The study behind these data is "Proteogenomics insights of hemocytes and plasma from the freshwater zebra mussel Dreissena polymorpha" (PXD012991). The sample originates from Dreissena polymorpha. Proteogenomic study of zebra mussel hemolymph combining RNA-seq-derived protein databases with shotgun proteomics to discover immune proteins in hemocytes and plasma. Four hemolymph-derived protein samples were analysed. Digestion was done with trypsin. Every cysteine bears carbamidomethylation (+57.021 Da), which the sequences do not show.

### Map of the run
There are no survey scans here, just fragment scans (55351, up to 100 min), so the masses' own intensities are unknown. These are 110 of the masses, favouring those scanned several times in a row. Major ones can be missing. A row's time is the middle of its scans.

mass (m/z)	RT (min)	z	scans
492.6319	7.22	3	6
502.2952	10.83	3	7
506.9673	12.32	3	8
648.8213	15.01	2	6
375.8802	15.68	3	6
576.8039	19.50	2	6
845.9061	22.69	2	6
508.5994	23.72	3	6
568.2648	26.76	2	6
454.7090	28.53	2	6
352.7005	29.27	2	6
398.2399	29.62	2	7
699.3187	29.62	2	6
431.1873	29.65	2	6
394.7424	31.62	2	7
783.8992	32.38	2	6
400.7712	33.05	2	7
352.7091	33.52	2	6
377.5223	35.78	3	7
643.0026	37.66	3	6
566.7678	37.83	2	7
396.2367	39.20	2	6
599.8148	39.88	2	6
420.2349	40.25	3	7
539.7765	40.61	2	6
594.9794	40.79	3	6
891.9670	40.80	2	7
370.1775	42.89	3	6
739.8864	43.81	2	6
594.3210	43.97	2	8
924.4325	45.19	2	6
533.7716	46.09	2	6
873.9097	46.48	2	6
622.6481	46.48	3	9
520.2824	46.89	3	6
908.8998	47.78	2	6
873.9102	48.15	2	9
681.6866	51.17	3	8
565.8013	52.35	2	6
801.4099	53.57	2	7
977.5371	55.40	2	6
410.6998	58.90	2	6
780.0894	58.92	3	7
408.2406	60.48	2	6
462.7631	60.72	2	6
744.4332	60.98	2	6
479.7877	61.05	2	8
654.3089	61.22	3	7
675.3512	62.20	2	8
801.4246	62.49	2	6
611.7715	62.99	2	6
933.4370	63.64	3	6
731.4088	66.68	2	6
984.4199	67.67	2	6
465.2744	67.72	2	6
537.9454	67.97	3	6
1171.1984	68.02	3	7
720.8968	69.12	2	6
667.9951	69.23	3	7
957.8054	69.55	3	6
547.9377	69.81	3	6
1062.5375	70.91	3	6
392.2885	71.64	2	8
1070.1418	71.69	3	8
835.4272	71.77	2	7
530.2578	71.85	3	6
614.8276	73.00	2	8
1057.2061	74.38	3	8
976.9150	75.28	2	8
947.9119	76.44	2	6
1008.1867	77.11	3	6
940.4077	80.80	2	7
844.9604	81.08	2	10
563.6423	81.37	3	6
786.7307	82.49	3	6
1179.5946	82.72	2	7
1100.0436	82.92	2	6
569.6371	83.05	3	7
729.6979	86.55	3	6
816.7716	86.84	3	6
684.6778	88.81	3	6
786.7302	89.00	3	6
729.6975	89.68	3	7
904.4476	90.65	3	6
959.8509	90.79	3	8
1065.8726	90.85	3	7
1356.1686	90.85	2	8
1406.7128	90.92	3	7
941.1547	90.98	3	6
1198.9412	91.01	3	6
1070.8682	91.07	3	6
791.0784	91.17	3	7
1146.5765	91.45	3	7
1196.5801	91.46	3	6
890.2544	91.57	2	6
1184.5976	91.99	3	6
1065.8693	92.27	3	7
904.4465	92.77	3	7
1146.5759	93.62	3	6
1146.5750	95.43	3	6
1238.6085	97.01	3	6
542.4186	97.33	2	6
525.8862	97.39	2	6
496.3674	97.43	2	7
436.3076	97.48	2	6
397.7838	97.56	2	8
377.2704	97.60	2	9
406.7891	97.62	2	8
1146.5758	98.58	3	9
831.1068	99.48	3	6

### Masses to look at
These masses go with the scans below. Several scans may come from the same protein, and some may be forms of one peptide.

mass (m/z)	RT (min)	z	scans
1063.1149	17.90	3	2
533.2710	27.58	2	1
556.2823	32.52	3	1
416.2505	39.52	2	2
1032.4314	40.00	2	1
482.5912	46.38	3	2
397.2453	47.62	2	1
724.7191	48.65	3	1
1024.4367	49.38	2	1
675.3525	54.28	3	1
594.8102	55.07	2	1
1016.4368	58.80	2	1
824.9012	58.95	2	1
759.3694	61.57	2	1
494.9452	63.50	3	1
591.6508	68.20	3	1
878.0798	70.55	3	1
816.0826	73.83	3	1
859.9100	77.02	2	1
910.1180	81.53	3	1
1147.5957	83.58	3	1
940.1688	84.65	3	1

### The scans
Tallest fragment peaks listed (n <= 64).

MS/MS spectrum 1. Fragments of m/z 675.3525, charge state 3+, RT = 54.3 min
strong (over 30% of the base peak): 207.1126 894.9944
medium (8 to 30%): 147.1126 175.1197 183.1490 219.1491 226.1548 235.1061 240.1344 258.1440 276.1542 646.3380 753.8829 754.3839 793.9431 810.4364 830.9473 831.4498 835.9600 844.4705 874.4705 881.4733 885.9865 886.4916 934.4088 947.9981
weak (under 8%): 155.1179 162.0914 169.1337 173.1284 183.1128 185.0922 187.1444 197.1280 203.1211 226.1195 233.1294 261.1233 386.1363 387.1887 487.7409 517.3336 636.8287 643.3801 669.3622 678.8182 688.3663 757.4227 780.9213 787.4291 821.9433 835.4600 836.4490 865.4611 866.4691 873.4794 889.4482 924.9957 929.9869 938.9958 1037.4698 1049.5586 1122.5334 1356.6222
Ion assignments: 147.1126 -> y1 | 276.1542 -> y2 | 688.3663 -> y6 | 787.4291 -> y7 | 886.4916 -> y8 | 1049.5586 -> y9 | 487.7409 -> b8²⁺ | 753.8829 -> b13²⁺ | 258.1440 -> y2-H2O | 387.1887 -> y3-NH3 | 219.1491 -> a2 | 754.3839 -> b13²⁺ 13C
ID: FVKDAFHEYVVNGLQEK selected as M+1
Certainty: 0.90
From: Mannosylglycerate hydrolase MGH1-like glycoside hydrolase domain-containing protein (DPMN_008827, A0A9D4MVV2)

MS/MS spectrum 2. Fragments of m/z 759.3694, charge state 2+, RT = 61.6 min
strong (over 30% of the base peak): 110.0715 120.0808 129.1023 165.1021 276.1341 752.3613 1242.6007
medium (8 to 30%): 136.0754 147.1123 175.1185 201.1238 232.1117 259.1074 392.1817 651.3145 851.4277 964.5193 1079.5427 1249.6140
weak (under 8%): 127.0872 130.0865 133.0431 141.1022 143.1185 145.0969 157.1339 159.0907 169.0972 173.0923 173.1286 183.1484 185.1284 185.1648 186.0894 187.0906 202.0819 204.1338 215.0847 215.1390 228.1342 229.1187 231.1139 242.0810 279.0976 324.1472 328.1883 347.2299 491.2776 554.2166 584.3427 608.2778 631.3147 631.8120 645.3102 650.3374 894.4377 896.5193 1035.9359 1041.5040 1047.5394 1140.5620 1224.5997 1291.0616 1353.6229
Ion assignments: 147.1123 -> y1 | 347.2299 -> y3 | 491.2776 -> y5 | 651.3145 -> y6 | 752.3613 -> y7 | 851.4277 -> y8 | 964.5193 -> y9 | 1079.5427 -> y10 | 1242.6007 -> y11 | 276.1341 -> b2 | 554.2166 -> b4 | 129.1023 -> y1-H2O | 130.0865 -> y1-NH3 | 1224.5997 -> y11-H2O | 259.1074 -> b2-NH3 | 1353.6229 -> b12-H2O | 173.1286 -> internal VT-CO | 201.1238 -> internal VT | 229.1187 -> internal DL | 279.0976 -> internal YD | 328.1883 -> internal DLV | 392.1817 -> internal YDL | 120.0808 -> imm. F | 133.0431 -> imm. C(cam) | 136.0754 -> imm. Y
ID: FQYDLVTCGSSLK
Certainty: 0.99
From: MIR domain-containing protein (DPMN_057606, A0A9D4HEK1)

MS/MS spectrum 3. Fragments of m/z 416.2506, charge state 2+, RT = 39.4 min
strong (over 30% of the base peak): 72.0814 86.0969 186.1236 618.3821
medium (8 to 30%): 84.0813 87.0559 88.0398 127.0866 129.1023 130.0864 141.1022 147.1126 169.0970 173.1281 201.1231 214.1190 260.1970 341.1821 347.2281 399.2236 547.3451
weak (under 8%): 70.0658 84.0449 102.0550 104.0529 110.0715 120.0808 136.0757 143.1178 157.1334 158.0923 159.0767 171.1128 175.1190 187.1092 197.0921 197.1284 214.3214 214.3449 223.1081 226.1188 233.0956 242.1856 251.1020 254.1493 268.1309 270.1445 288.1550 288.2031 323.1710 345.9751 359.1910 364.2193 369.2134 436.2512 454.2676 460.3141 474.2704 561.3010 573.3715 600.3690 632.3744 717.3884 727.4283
Ion assignments: 147.1126 -> y1 | 260.1970 -> y2 | 347.2281 -> y3 | 460.3141 -> y4 | 547.3451 -> y5 | 618.3821 -> y6 | 214.1190 -> b2 | 129.1023 -> y1-H2O | 130.0864 -> y1-NH3 | 242.1856 -> y2-H2O | 600.3690 -> y6-H2O | 197.0921 -> b2-NH3 | 268.1309 -> b3-NH3 | 87.0559 -> a1 | 186.1236 -> a2 | 143.1178 -> internal VA-CO | 159.0767 -> internal AS | 171.1128 -> internal VA | 173.1281 -> internal SL-CO | 201.1231 -> internal SL | 270.1445 -> internal SLS-H2O | 288.1550 -> internal SLS | 359.1910 -> internal ASLS | 72.0814 -> imm. V | 84.0813 -> imm. K-NH3 | 86.0969 -> imm. L/I
ID: NVASLSLK
Certainty: 0.95
From: Large ribosomal subunit protein uL10 (DPMN_073037, A0A9D4HDA6)

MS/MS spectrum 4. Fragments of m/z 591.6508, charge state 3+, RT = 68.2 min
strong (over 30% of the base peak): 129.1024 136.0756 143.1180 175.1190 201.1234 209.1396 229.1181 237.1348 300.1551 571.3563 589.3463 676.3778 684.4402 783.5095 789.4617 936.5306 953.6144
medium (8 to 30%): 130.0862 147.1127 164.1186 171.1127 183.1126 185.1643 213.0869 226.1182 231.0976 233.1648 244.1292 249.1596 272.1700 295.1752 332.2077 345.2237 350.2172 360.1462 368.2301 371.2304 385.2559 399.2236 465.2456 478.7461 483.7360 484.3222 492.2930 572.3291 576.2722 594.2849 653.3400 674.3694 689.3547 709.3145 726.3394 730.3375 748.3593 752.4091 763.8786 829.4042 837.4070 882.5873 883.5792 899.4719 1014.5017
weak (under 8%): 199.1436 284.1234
Ion assignments: 175.1190 -> y1 | 345.2237 -> y3 | 492.2930 -> y4 | 589.3463 -> y5 | 295.1752 -> y5²⁺ | 676.3778 -> y6 | 789.4617 -> y7 | 936.5306 -> y8 | 237.1348 -> b2 | 350.2172 -> b3 | 465.2456 -> b4 | 594.2849 -> b5 | 709.3145 -> b6 | 837.4070 -> b7 | 332.2077 -> b3-H2O | 576.2722 -> b5-H2O | 483.7360 -> b8-H2O²⁺ | 209.1396 -> a2
ID: HVLDEDKFLSPFGLR
Certainty: 0.99
From: Mannosylglycerate hydrolase MGH1-like glycoside hydrolase domain-containing protein (DPMN_008827, A0A9D4MVV2)
Looks chimeric with: APDFVFYAPR, 2+, precursor 591.80. Ions: 272.1700 -> y2 | 284.1234 -> b3 | 653.3400 -> y5 | 752.4091 -> y6 | 899.4719 -> y7 | 1014.5017 -> y8

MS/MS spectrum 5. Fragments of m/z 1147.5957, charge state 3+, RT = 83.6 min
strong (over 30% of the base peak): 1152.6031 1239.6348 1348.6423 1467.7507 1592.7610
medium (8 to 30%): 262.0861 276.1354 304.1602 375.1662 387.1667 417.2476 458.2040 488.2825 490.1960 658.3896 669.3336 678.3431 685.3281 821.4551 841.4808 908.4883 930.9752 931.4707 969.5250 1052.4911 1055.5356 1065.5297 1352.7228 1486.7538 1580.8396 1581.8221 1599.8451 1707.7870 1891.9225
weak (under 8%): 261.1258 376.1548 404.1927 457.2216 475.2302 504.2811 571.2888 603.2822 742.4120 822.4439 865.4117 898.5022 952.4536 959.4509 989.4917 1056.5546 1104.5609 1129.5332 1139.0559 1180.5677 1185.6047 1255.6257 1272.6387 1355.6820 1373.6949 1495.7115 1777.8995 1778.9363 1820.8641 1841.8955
Ion assignments: 304.1602 -> y2 | 417.2476 -> y3 | 488.2825 -> y4 | 658.3896 -> y6 | 821.4551 -> y7 | 908.4883 -> y8 | 1055.5356 -> y9 | 1152.6031 -> y10 | 1239.6348 -> y11 | 1352.7228 -> y12 | 1467.7507 -> y13 | 1580.8396 -> y14 | 1841.8955 -> y16 | 742.4120 -> b7 | 841.4808 -> b8 | 898.5022 -> b9 | 969.5250 -> b10 | 1056.5546 -> b11 | 1185.6047 -> b12 | 1272.6387 -> b13 | 1373.6949 -> b14 | 1486.7538 -> b15 | 1599.8451 -> b16 | 930.9752 -> b18²⁺ | 1255.6257 -> b13-NH3 | 1355.6820 -> b14-H2O | 678.3431 -> b14-H2O²⁺ | 1581.8221 -> b16-H2O | 261.1258 -> internal M[Oxidation]L | 262.0861 -> internal NM[Oxidation] | 376.1548 -> internal M[Oxidation]LD | 490.1960 -> internal NM[Oxidation]LD | 931.4707 -> b18²⁺ 13C
ID: LINTGDKVGASESTLLNM[Oxidation]LDISPFSYGLAIER
Certainty: 0.99
From: Large ribosomal subunit protein uL10 (DPMN_073037, A0A9D4HDA6)
Looks chimeric with: QFQALDPFPADLSTMESLER, 2+, precursor 1148.06. Ions: 276.1354 -> b2 | 404.1927 -> b3 | 475.2302 -> b4 | 504.2811 -> y4 | 865.4117 -> y7 | 1065.5297 -> y9 | 1348.6423 -> y12 | 1495.7115 -> y13 | 1592.7610 -> y14 | 1707.7870 -> y15 | 1820.8641 -> y16 | 1891.9225 -> y17

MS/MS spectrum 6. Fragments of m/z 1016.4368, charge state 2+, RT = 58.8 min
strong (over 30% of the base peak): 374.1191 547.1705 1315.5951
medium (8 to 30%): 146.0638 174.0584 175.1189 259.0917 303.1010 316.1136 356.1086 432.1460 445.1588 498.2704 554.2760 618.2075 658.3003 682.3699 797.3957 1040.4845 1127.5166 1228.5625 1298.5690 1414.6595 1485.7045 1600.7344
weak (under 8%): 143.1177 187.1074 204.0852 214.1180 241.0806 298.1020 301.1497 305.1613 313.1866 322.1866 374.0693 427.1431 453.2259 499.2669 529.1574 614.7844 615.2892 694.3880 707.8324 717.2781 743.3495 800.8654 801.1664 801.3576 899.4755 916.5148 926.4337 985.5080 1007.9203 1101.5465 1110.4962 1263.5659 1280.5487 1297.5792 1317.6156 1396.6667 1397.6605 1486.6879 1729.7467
Ion assignments: 175.1189 -> y1 | 322.1866 -> y2 | 453.2259 -> y3 | 554.2760 -> y4 | 682.3699 -> y5 | 797.3957 -> y6 | 926.4337 -> y7 | 1040.4845 -> y8 | 1127.5166 -> y9 | 1228.5625 -> y10 | 614.7844 -> y10²⁺ | 1315.5951 -> y11 | 658.3003 -> y11²⁺ | 1414.6595 -> y12 | 707.8324 -> y12²⁺ | 1485.7045 -> y13 | 743.3495 -> y13²⁺ | 1600.7344 -> y14 | 800.8654 -> y14²⁺ | 174.0584 -> b1 | 303.1010 -> b2 | 432.1460 -> b3 | 547.1705 -> b4 | 618.2075 -> b5 | 717.2781 -> b6 | 305.1613 -> y2-NH3 | 1110.4962 -> y9-NH3 | 1297.5792 -> y11-H2O | 1298.5690 -> y11-NH3 | 1396.6667 -> y12-H2O | 529.1574 -> b4-H2O | 146.0638 -> a1 | 1007.9203 -> prec-NH3²⁺ | 187.1074 -> internal VS | 241.0806 -> internal EE-H2O | 259.0917 -> internal EE | 298.1020 -> internal EDA-H2O | 316.1136 -> internal EDA | 356.1086 -> internal EED-H2O | 374.1191 -> internal EED | 445.1588 -> internal EEDA | 615.2892 -> y10²⁺ 13C
ID: [Acetyl]-MEEDAVSTSNEDKTMFR
Certainty: 0.99
From: LIM zinc-binding domain-containing protein (DPMN_012012, A0A9D4N4R2)

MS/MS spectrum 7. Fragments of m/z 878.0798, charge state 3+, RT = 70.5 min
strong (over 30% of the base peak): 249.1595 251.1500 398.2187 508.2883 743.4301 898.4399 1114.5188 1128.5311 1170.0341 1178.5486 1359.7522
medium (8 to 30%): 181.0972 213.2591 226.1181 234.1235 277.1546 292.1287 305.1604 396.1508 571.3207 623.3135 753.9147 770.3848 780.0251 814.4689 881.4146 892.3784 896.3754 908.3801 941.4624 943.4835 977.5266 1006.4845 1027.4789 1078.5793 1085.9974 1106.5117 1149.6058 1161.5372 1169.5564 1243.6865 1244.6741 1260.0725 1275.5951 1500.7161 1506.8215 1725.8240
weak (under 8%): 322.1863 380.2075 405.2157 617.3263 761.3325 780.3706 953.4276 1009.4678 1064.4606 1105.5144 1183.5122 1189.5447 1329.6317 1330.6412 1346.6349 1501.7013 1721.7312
Ion assignments: 322.1863 -> y2 | 508.2883 -> y4 | 623.3135 -> y5 | 770.3848 -> y6 | 898.4399 -> y7 | 1027.4789 -> y8 | 1128.5311 -> y9 | 1275.5951 -> y10 | 1346.6349 -> y11 | 1500.7161 -> y13 | 1725.8240 -> y15 | 941.4624 -> y16²⁺ | 1085.9974 -> y18²⁺ | 1114.5188 -> y19²⁺ | 1178.5486 -> y20²⁺ | 1260.0725 -> y21²⁺ | 277.1546 -> b2 | 405.2157 -> b3 | 1189.5447 -> b10 | 305.1604 -> y2-NH3 | 881.4146 -> y7-NH3 | 1009.4678 -> y8-H2O | 1329.6317 -> y11-NH3 | 1105.5144 -> y19-H2O²⁺ | 1169.5564 -> y20-H2O²⁺ | 1170.0341 -> y20-NH3²⁺ | 249.1595 -> a2 | 226.1181 -> internal PQ | 292.1287 -> internal YQ | 1330.6412 -> y11-NH3 13C
ID: LYQGCERPQGPAFTEQFDSVFR
Certainty: 0.99
From: Mannosylglycerate hydrolase MGH1-like glycoside hydrolase domain-containing protein (DPMN_008827, A0A9D4MVV2)
Looks chimeric with: IHFPLATYAPVISAEK, 2+, precursor 878.99. Ions: 251.1500 -> b2 | 398.2187 -> b3 | 743.4301 -> y7 | 814.4689 -> y8 | 977.5266 -> y9 | 1078.5793 -> y10 | 1359.7522 -> y13 | 1506.8215 -> y14

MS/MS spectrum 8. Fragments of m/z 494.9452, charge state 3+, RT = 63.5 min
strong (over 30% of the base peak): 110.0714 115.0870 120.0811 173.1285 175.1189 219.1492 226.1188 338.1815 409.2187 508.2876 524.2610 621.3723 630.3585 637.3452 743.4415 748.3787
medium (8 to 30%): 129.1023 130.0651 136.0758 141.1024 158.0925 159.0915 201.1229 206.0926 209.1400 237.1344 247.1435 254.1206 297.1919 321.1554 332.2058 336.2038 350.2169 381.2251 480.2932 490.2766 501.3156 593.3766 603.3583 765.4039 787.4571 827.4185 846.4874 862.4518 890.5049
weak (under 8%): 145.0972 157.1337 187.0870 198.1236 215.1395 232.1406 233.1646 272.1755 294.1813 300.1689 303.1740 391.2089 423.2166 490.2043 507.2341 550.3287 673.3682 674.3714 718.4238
Ion assignments: 175.1189 -> y1 | 338.1815 -> y2 | 524.2610 -> y3 | 637.3452 -> y4 | 765.4039 -> y5 | 862.4518 -> y6 | 409.2187 -> b4 | 508.2876 -> b5 | 621.3723 -> b6 | 718.4238 -> b7 | 846.4874 -> b8 | 158.0925 -> y1-NH3 | 321.1554 -> y2-NH3 | 507.2341 -> y3-NH3 | 254.1206 -> y3-NH3²⁺ | 748.3787 -> y5-NH3 | 423.2166 -> y6-NH3²⁺ | 391.2089 -> b4-H2O | 490.2766 -> b5-H2O | 603.3583 -> b6-H2O | 145.0972 -> a2 | 381.2251 -> a4 | 480.2932 -> a5 | 593.3766 -> a6 | 173.1285 -> internal TV-CO | 198.1236 -> internal PQ-CO | 201.1229 -> internal TV | 209.1400 -> internal VH-CO | 226.1188 -> internal PQ | 237.1344 -> internal VH | 272.1755 -> internal LW-CO | 300.1689 -> internal LW | 336.2038 -> internal VHV | 350.2169 -> internal HVL | 110.0714 -> imm. H | 136.0758 -> imm. Y | 159.0915 -> imm. W
ID: ATVHVLPQLWYR
Certainty: 0.99
From: Mannosylglycerate hydrolase MGH1-like glycoside hydrolase domain-containing protein (DPMN_008827, A0A9D4MVV2)
Looks chimeric with: VFLENVIR, 2+, precursor 495.29. Ions: 247.1435 -> b2 | 501.3156 -> y4 | 630.3585 -> y5 | 743.4415 -> y6 | 890.5049 -> y7

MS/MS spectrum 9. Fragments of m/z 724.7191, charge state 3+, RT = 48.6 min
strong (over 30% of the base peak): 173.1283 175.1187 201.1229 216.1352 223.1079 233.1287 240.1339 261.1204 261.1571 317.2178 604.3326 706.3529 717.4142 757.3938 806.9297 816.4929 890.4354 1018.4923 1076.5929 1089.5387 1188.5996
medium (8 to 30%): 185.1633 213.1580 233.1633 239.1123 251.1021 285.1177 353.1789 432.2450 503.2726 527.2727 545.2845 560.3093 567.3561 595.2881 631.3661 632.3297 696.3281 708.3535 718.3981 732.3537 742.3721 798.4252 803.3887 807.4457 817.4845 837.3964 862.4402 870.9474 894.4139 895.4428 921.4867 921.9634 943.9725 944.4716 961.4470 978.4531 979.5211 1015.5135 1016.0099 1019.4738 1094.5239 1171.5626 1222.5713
Ion assignments: 317.2178 -> y3 | 432.2450 -> y4 | 503.2726 -> y5 | 604.3326 -> y6 | 717.4142 -> y7 | 816.4929 -> y8 | 1076.5929 -> y10 | 201.1229 -> b2 | 545.2845 -> b5 | 708.3535 -> b6 | 837.3964 -> b7 | 1094.5239 -> b9 | 1188.5996 -> y11-NH3 | 527.2727 -> b5-H2O | 173.1283 -> a2
ID: SLSKEYEKEPYVLTADGIK selected as M+2
Certainty: 0.99
From: Mannosylglycerate hydrolase MGH1-like glycoside hydrolase domain-containing protein (DPMN_008827, A0A9D4MVV2)

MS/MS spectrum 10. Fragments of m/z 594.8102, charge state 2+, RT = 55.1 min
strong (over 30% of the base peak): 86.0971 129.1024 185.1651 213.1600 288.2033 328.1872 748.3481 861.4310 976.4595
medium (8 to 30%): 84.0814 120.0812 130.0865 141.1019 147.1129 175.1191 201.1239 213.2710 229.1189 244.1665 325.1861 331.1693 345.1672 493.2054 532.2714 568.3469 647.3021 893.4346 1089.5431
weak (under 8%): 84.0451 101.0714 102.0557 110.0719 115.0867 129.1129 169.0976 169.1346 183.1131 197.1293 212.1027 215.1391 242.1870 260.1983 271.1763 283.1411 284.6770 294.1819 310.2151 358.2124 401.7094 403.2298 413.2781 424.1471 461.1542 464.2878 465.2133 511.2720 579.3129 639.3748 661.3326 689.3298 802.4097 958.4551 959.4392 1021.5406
Ion assignments: 175.1191 -> y1 | 288.2033 -> y2 | 403.2298 -> y3 | 532.2714 -> y4 | 647.3021 -> y5 | 748.3481 -> y6 | 861.4310 -> y7 | 976.4595 -> y8 | 1089.5431 -> y9 | 213.1600 -> b2 | 328.1872 -> b3 | 271.1763 -> y2-NH3 | 958.4551 -> y8-H2O | 959.4392 -> y8-NH3 | 185.1651 -> a2 | 197.1293 -> internal IT-H2O | 201.1239 -> internal LD-CO | 215.1391 -> internal IT | 229.1189 -> internal LD | 461.1542 -> internal TDED | 84.0451 -> imm. E-H2O | 86.0971 -> imm. L/I | 102.0557 -> imm. E | 129.1129 -> imm. R
ID: VLDITDEDIR
Certainty: 0.99
From: Large ribosomal subunit protein uL10 (DPMN_073037, A0A9D4HDA6)

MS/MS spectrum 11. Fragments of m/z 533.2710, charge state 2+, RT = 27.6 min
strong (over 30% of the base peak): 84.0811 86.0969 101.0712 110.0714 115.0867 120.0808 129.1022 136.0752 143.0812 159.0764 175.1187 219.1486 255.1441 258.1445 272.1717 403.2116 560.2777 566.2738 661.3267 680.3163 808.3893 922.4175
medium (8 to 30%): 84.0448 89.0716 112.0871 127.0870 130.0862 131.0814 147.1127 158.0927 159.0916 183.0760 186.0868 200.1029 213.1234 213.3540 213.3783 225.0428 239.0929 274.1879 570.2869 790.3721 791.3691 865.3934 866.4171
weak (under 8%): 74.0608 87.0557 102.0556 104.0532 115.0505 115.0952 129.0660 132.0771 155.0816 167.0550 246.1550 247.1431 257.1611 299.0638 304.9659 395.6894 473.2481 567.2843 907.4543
Ion assignments: 175.1187 -> y1 | 272.1717 -> y2 | 473.2481 -> y4 | 560.2777 -> y5 | 661.3267 -> y6 | 808.3893 -> y7 | 907.4543 -> y8 | 159.0764 -> b2 | 258.1445 -> b3 | 158.0927 -> y1-NH3 | 255.1441 -> y2-NH3 | 791.3691 -> y7-NH3 | 131.0814 -> a2 | 74.0608 -> imm. T | 87.0557 -> imm. N | 112.0871 -> imm. R-NH3 | 120.0808 -> imm. F
ID: SAVFTSNSPR
Certainty: 0.99
From: Uncharacterized protein (DPMN_163810, A0A9D4ETZ5)

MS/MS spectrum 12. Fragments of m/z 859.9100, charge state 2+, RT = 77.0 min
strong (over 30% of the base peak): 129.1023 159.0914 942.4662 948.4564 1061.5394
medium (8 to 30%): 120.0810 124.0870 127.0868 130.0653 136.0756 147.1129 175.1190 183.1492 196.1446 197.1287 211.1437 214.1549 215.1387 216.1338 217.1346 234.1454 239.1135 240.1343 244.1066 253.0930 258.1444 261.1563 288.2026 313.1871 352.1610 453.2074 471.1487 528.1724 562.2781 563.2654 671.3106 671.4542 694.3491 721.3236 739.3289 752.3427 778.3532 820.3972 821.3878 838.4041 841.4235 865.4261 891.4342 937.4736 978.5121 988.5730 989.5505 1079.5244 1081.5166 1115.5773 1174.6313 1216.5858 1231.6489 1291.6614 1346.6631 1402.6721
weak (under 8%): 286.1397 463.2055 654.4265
Ion assignments: 175.1190 -> y1 | 463.2055 -> y3 | 562.2781 -> y4 | 778.3532 -> y6 | 891.4342 -> y7 | 948.4564 -> y8 | 1061.5394 -> y9 | 1174.6313 -> y10 | 1231.6489 -> y11 | 1346.6631 -> y12 | 244.1066 -> b2 | 286.1397 -> internal DGL | 159.0914 -> imm. W
ID: WGEDGLLGITDVQCR
Certainty: 0.99
From: Mannosylglycerate hydrolase MGH1-like glycoside hydrolase domain-containing protein (DPMN_008827, A0A9D4MVV2)

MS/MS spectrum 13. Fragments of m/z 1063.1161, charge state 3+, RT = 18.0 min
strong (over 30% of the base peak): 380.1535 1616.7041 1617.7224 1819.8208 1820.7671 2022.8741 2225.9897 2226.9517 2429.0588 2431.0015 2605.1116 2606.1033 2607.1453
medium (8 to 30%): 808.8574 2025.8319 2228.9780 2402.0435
Ion assignments: none
ID: not identified

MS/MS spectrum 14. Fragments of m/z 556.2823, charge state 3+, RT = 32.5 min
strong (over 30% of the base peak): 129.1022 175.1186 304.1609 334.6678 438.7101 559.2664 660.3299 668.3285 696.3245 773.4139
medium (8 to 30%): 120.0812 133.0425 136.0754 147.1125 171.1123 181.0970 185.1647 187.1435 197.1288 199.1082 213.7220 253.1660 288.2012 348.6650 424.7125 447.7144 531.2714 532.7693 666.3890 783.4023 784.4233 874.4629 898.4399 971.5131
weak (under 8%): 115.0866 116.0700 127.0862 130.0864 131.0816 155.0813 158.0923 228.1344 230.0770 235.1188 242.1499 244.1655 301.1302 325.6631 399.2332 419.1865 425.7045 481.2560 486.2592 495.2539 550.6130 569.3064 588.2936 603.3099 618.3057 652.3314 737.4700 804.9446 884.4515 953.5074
Ion assignments: 175.1186 -> y1 | 304.1609 -> y2 | 419.1865 -> y3 | 603.3099 -> y5 | 660.3299 -> y6 | 773.4139 -> y7 | 874.4629 -> y8 | 971.5131 -> y9 | 486.2592 -> y9²⁺ | 559.2664 -> b4 | 696.3245 -> b5 | 348.6650 -> b5²⁺ | 447.7144 -> b7²⁺ | 532.7693 -> b9²⁺ | 158.0923 -> y1-NH3 | 953.5074 -> y9-H2O | 253.1660 -> b2-NH3 | 127.0862 -> b2-NH3²⁺ | 438.7101 -> b7-H2O²⁺ | 495.2539 -> b8-H2O²⁺ | 531.2714 -> a4 | 668.3285 -> a5 | 550.6130 -> prec-NH3³⁺ | 171.1123 -> internal LG | 181.0970 -> internal PT-H2O | 199.1082 -> internal PT | 235.1188 -> internal HP | 242.1499 -> internal LGA | 133.0425 -> imm. C(cam)
ID: IRCEHPTLGALDER
Certainty: 0.99
From: Mannosylglycerate hydrolase MGH1-like glycoside hydrolase domain-containing protein (DPMN_008827, A0A9D4MVV2)

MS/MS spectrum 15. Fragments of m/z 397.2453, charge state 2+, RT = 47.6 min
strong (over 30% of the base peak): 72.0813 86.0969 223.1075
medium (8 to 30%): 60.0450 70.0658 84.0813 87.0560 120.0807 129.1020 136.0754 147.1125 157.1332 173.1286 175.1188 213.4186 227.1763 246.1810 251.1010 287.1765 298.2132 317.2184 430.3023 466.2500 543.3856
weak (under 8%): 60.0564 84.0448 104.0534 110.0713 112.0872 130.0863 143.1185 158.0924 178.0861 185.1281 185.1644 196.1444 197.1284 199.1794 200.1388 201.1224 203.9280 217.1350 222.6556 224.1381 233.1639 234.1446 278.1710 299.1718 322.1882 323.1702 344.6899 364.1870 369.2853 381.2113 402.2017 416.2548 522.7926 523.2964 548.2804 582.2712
Ion assignments: 147.1125 -> y1 | 246.1810 -> y2 | 317.2184 -> y3 | 430.3023 -> y4 | 543.3856 -> y5 | 251.1010 -> b2 | 364.1870 -> b3 | 129.1020 -> y1-H2O | 130.0863 -> y1-NH3 | 60.0450 -> a1 | 223.1075 -> a2 | 157.1332 -> internal LA-CO | 185.1281 -> internal LA | 199.1794 -> internal LL-CO | 227.1763 -> internal LL | 298.2132 -> internal LLA | 72.0813 -> imm. V | 84.0813 -> imm. K-NH3 | 86.0969 -> imm. L/I | 136.0754 -> imm. Y
ID: SYLLAVK
Certainty: 0.75
Other candidates: another sequence or form, probability 0.25
From: TROVE domain-containing protein (DPMN_153135, A0A9D4FIS4), if the peptide is right

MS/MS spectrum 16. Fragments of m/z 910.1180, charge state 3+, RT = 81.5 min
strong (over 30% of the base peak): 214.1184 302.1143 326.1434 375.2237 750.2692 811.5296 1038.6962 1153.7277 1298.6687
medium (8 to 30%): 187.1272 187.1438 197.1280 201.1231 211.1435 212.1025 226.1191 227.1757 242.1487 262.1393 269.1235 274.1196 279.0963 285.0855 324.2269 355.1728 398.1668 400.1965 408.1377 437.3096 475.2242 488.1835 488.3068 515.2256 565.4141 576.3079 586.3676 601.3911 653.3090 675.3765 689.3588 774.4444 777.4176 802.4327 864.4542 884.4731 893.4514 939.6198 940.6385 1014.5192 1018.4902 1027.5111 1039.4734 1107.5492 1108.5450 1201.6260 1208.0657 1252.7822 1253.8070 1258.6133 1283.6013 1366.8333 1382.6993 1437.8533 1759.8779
Ion assignments: 262.1393 -> y2 | 375.2237 -> y3 | 488.3068 -> y4 | 601.3911 -> y5 | 811.5296 -> y7 | 939.6198 -> y8 | 1038.6962 -> y9 | 1153.7277 -> y10 | 1252.7822 -> y11 | 1366.8333 -> y12 | 1437.8533 -> y13 | 1014.5192 -> y18²⁺ | 1107.5492 -> y19²⁺ | 214.1184 -> b2 | 400.1965 -> b3 | 515.2256 -> b4 | 211.1435 -> internal PI | 227.1757 -> internal IL | 274.1196 -> internal WD-CO | 302.1143 -> internal WD | 324.2269 -> internal PIL | 437.3096 -> internal PILL
ID: NVWDWGEDCEANVDVKPILLLDK
Certainty: 0.99
From: Mannosylglycerate hydrolase MGH1-like glycoside hydrolase domain-containing protein (DPMN_008827, A0A9D4MVV2)

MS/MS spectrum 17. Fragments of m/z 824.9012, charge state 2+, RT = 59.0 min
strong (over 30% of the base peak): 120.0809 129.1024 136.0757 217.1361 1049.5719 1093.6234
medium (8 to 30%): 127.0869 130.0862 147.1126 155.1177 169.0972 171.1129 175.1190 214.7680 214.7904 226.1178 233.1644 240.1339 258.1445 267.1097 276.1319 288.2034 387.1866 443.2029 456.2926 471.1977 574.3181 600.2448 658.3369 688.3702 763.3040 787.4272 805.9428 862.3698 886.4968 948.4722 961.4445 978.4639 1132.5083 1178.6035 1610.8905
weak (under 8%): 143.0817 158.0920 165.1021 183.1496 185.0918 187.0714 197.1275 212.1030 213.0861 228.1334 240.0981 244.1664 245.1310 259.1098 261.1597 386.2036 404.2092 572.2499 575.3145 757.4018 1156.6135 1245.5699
Ion assignments: 147.1126 -> y1 | 404.2092 -> y3 | 574.3181 -> y5 | 688.3702 -> y6 | 787.4272 -> y7 | 886.4968 -> y8 | 1049.5719 -> y9 | 1178.6035 -> y10 | 658.3369 -> y11²⁺ | 187.0714 -> b2 | 471.1977 -> b4 | 600.2448 -> b5 | 763.3040 -> b6 | 862.3698 -> b7 | 961.4445 -> b8 | 1132.5083 -> b10 | 1245.5699 -> b11 | 129.1024 -> y1-H2O | 130.0862 -> y1-NH3 | 258.1445 -> y2-H2O | 386.2036 -> y3-H2O | 387.1866 -> y3-NH3 | 443.2029 -> a4 | 572.2499 -> a5 | 171.1129 -> internal GL | 267.1097 -> internal HE | 120.0809 -> imm. F | 136.0757 -> imm. Y
ID: DAFHEYVVNGLQEK
Certainty: 0.99
From: Mannosylglycerate hydrolase MGH1-like glycoside hydrolase domain-containing protein (DPMN_008827, A0A9D4MVV2)

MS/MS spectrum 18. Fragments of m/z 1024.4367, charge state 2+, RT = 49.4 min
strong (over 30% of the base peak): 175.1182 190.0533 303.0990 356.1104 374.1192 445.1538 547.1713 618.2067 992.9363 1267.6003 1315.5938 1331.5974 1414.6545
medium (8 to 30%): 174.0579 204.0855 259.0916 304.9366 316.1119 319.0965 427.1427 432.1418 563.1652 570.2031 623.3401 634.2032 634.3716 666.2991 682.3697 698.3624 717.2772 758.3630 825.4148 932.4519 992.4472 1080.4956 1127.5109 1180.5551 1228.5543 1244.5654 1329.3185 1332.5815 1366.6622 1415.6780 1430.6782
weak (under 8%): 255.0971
Compared with scan 6, this peptide measures about 16.00 Da heavier. Shared peaks include scan 6's b1, b2, b3, b4, b5, b6 and y1. Shifted by that mass, divided by the ion's charge: scan 6's y5 to 698.3624, y10 to 1244.5654, y11 to 1331.5974, y11²⁺ to 666.2991, y12 to 1430.6782.
Ion assignments: 175.1182 -> y1 | 698.3624 -> y5 | 1244.5654 -> y10 | 1331.5974 -> y11 | 666.2991 -> y11²⁺ | 1430.6782 -> y12 | 174.0579 -> b1 | 303.0990 -> b2 | 432.1418 -> b3 | 547.1713 -> b4 | 618.2067 -> b5 | 717.2772 -> b6 | 634.3716 -> y5-CH4SO | 1180.5551 -> y10-CH4SO | 1366.6622 -> y12-CH4SO | 316.1119 -> internal EDA | 356.1104 -> internal EED-H2O | 374.1192 -> internal EED | 445.1538 -> internal EEDA
ID: [Acetyl]-MEEDAVSTSNEDKTM[Oxidation]FR
Certainty: 0.95
From: LIM zinc-binding domain-containing protein (DPMN_012012, A0A9D4N4R2)

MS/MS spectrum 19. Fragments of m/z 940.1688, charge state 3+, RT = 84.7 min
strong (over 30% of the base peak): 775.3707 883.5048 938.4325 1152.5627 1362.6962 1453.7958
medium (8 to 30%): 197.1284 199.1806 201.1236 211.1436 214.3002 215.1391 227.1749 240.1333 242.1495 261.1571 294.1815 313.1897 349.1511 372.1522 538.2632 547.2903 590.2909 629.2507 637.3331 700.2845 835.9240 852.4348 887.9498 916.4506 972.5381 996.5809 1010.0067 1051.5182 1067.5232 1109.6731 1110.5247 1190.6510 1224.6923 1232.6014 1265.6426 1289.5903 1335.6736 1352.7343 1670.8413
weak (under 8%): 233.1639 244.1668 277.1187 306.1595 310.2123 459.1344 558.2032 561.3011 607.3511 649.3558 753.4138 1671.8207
Ion assignments: 590.2909 -> y5 | 775.3707 -> y7 | 938.4325 -> y8 | 1051.5182 -> y9 | 1152.5627 -> y10 | 1265.6426 -> y11 | 1362.6962 -> y12 | 547.2903 -> b5 | 972.5381 -> b9 | 883.5048 -> b8-H2O | 197.1284 -> internal IT-H2O | 199.1806 -> internal IL-CO | 211.1436 -> internal PI | 215.1391 -> internal IT | 227.1749 -> internal IL | 242.1495 -> internal LQ | 313.1897 -> internal LQA | 349.1511 -> internal SNF | 372.1522 -> internal GQGE
ID: VVSNFILQALQNQPITIYGQGEQTR selected as M+1
Certainty: 0.85
Other candidates: another sequence or form, probability 0.15
From: UDP-glucuronic acid decarboxylase 1 (DPMN_139098, A0A9D4G5P9)

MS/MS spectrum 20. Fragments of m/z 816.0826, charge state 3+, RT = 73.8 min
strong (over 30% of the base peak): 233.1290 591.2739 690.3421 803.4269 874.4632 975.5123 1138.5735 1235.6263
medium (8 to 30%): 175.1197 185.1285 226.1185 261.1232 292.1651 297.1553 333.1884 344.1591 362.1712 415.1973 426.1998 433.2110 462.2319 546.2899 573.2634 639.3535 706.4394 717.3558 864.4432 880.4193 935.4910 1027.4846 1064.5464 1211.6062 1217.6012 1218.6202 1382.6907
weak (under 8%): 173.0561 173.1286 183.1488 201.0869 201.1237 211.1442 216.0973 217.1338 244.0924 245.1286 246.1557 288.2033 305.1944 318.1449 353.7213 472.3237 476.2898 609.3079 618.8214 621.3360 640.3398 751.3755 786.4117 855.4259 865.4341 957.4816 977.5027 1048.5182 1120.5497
Ion assignments: 175.1197 -> y1 | 246.1557 -> y2 | 333.1884 -> y3 | 462.2319 -> y4 | 591.2739 -> y5 | 690.3421 -> y6 | 803.4269 -> y7 | 874.4632 -> y8 | 975.5123 -> y9 | 1138.5735 -> y10 | 1235.6263 -> y11 | 1382.6907 -> y12 | 185.1285 -> b2 | 476.2898 -> b4 | 639.3535 -> b5 | 935.4910 -> b8 | 1064.5464 -> b9 | 1211.6062 -> b10 | 573.2634 -> y5-H2O | 609.3079 -> y11-H2O²⁺ | 621.3360 -> b5-H2O | 1048.5182 -> b18-H2O²⁺ | 201.0869 -> internal AE | 217.1338 -> internal FP-CO | 226.1185 -> internal PQ | 233.1290 -> internal YP-CO | 245.1286 -> internal FP | 261.1232 -> internal YP | 292.1651 -> internal YK | 297.1553 -> internal PQA | 344.1591 -> internal PYT-H2O | 362.1712 -> internal PYT | 426.1998 -> internal PQAE | 433.2110 -> internal PYTA | 546.2899 -> internal PYTAL
ID: ALYKYPQAEFPYTALVEESAR
Certainty: 0.99
From: Mannosylglycerate hydrolase MGH1-like glycoside hydrolase domain-containing protein (DPMN_008827, A0A9D4MVV2)

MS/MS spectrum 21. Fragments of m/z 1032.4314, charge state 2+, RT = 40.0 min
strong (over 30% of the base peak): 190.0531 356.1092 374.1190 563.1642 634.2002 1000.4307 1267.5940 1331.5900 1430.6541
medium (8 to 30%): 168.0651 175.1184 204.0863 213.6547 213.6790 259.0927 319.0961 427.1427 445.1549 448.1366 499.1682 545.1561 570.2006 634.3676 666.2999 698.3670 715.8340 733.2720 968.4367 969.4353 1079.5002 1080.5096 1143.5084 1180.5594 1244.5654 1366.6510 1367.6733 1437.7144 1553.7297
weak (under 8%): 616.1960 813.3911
Relative to scan 18, this peptide measures about 15.99 Da heavier. Shared peaks include scan 18's y1, y5, y10, y11, y11²⁺ and y12. Shifted by that mass: scan 18's b1 to 190.0531, b2 to 319.0961, b3 to 448.1366, b4 to 563.1642, b5 to 634.2002.
Ion assignments: 175.1184 -> y1 | 698.3670 -> y5 | 813.3911 -> y6 | 1143.5084 -> y9 | 1244.5654 -> y10 | 1331.5900 -> y11 | 666.2999 -> y11²⁺ | 1430.6541 -> y12 | 715.8340 -> y12²⁺ | 190.0531 -> b1 | 319.0961 -> b2 | 448.1366 -> b3 | 563.1642 -> b4 | 634.2002 -> b5 | 733.2720 -> b6 | 634.3676 -> y5-CH4SO | 1180.5594 -> y10-CH4SO | 1267.5940 -> y11-CH4SO | 1366.6510 -> y12-CH4SO | 499.1682 -> b4-CH4SO | 545.1561 -> b4-H2O | 570.2006 -> b5-CH4SO | 616.1960 -> b5-H2O | 1000.4307 -> prec-CH4SO²⁺ | 259.0927 -> internal EE | 356.1092 -> internal EED-H2O | 374.1190 -> internal EED | 445.1549 -> internal EEDA
ID: [Acetyl]-M[Oxidation]EEDAVSTSNEDKTM[Oxidation]FR
Certainty: 0.99
From: LIM zinc-binding domain-containing protein (DPMN_012012, A0A9D4N4R2)

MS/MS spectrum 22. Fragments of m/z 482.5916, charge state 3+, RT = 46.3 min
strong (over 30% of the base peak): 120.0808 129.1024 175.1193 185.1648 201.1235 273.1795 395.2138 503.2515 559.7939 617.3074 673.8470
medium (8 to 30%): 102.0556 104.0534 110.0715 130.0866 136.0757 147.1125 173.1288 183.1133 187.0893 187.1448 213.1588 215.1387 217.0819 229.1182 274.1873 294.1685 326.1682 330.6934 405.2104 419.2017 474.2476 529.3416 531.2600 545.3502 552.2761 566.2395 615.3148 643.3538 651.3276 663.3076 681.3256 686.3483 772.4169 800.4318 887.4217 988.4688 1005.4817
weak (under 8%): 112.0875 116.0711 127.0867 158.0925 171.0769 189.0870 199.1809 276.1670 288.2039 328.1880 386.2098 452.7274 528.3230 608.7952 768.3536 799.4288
Compared with scan 10, this peptide measures about 257.15 Da heavier. The peaks in common include that scan's b2, b3 and y1. Shifted by that mass: that scan's y2 to 545.3502 (y4 here).
Ion assignments: 175.1193 -> y1 | 276.1670 -> y2 | 545.3502 -> y4 | 273.1795 -> y4²⁺ | 330.6934 -> y5²⁺ | 395.2138 -> y6²⁺ | 452.7274 -> y7²⁺ | 503.2515 -> y8²⁺ | 559.7939 -> y9²⁺ | 617.3074 -> y10²⁺ | 673.8470 -> y11²⁺ | 213.1588 -> b2 | 328.1880 -> b3 | 158.0925 -> y1-NH3 | 528.3230 -> y4-NH3 | 643.3538 -> y5-NH3 | 386.2098 -> y6-H2O²⁺ | 887.4217 -> y7-NH3 | 988.4688 -> y8-NH3 | 608.7952 -> y10-NH3²⁺ | 185.1648 -> a2 | 187.1448 -> internal IT-CO | 189.0870 -> internal TD-CO | 201.1235 -> internal LD-CO | 215.1387 -> internal IT | 217.0819 -> internal TD | 229.1182 -> internal LD | 102.0556 -> imm. E | 112.0875 -> imm. R-NH3
ID: VLDITDEDIRTR
Certainty: 0.99
From: Large ribosomal subunit protein uL10 (DPMN_073037, A0A9D4HDA6)

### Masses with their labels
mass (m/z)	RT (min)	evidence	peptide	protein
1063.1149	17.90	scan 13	unlabelled	-
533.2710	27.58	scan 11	SAVFTSNSPR	Uncharacterized protein (A0A9D4ETZ5)
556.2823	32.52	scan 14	IRCEHPTLGALDER	Mannosylglycerate hydrolase MGH1-like glycoside hydrolase domain-containing protein (A0A9D4MVV2)
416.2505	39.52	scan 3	NVASLSLK	Large ribosomal subunit protein uL10 (A0A9D4HDA6)
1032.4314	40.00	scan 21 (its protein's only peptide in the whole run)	[Acetyl]-M[Oxidation]EEDAVSTSNEDKTM[Oxidation]FR	LIM zinc-binding domain-containing protein (A0A9D4N4R2) (rests on one peptide)
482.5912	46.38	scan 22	VLDITDEDIRTR	Large ribosomal subunit protein uL10 (A0A9D4HDA6)
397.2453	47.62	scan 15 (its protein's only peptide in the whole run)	SYLLAVK (uncertain)	TROVE domain-containing protein (A0A9D4FIS4), if the peptide is right (rests on one peptide)
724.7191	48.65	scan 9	SLSKEYEKEPYVLTADGIK selected as M+2	Mannosylglycerate hydrolase MGH1-like glycoside hydrolase domain-containing protein (A0A9D4MVV2)
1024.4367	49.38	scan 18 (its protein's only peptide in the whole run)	[Acetyl]-MEEDAVSTSNEDKTM[Oxidation]FR	LIM zinc-binding domain-containing protein (A0A9D4N4R2) (rests on one peptide)
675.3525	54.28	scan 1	FVKDAFHEYVVNGLQEK selected as M+1	Mannosylglycerate hydrolase MGH1-like glycoside hydrolase domain-containing protein (A0A9D4MVV2)
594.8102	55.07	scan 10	VLDITDEDIR	Large ribosomal subunit protein uL10 (A0A9D4HDA6)
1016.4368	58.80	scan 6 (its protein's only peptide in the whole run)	[Acetyl]-MEEDAVSTSNEDKTMFR	LIM zinc-binding domain-containing protein (A0A9D4N4R2) (rests on one peptide)
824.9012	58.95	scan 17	DAFHEYVVNGLQEK	Mannosylglycerate hydrolase MGH1-like glycoside hydrolase domain-containing protein (A0A9D4MVV2)
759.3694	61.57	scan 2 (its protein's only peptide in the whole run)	FQYDLVTCGSSLK	MIR domain-containing protein (A0A9D4HEK1) (rests on one peptide)
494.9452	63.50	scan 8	ATVHVLPQLWYR	Mannosylglycerate hydrolase MGH1-like glycoside hydrolase domain-containing protein (A0A9D4MVV2)
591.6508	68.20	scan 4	HVLDEDKFLSPFGLR	Mannosylglycerate hydrolase MGH1-like glycoside hydrolase domain-containing protein (A0A9D4MVV2)
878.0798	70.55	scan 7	LYQGCERPQGPAFTEQFDSVFR	Mannosylglycerate hydrolase MGH1-like glycoside hydrolase domain-containing protein (A0A9D4MVV2)
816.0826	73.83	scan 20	ALYKYPQAEFPYTALVEESAR	Mannosylglycerate hydrolase MGH1-like glycoside hydrolase domain-containing protein (A0A9D4MVV2)
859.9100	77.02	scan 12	WGEDGLLGITDVQCR	Mannosylglycerate hydrolase MGH1-like glycoside hydrolase domain-containing protein (A0A9D4MVV2)
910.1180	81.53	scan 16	NVWDWGEDCEANVDVKPILLLDK	Mannosylglycerate hydrolase MGH1-like glycoside hydrolase domain-containing protein (A0A9D4MVV2)
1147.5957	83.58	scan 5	LINTGDKVGASESTLLNM[Oxidation]LDISPFSYGLAIER	Large ribosomal subunit protein uL10 (A0A9D4HDA6)
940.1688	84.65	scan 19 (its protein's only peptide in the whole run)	VVSNFILQALQNQPITIYGQGEQTR selected as M+1	UDP-glucuronic acid decarboxylase 1 (A0A9D4G5P9) (rests on one peptide)

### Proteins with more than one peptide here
- Scans 1, 4, 7, 8, 9, 12, 14, 16, 17 and 20: 10 peptides of Mannosylglycerate hydrolase MGH1-like glycoside hydrolase domain-containing protein (DPMN_008827, A0A9D4MVV2). These scans cover residues 60-74, 125-145, 195-229, 233-246, 323-339, 369-390 and 754-787 of its 929 residues.
- Scans 3, 5, 10 and 22: 4 peptides of Large ribosomal subunit protein uL10 (DPMN_073037, A0A9D4HDA6). These scans cover residues 73-104, 116-127 and 134-141 of its 183 residues.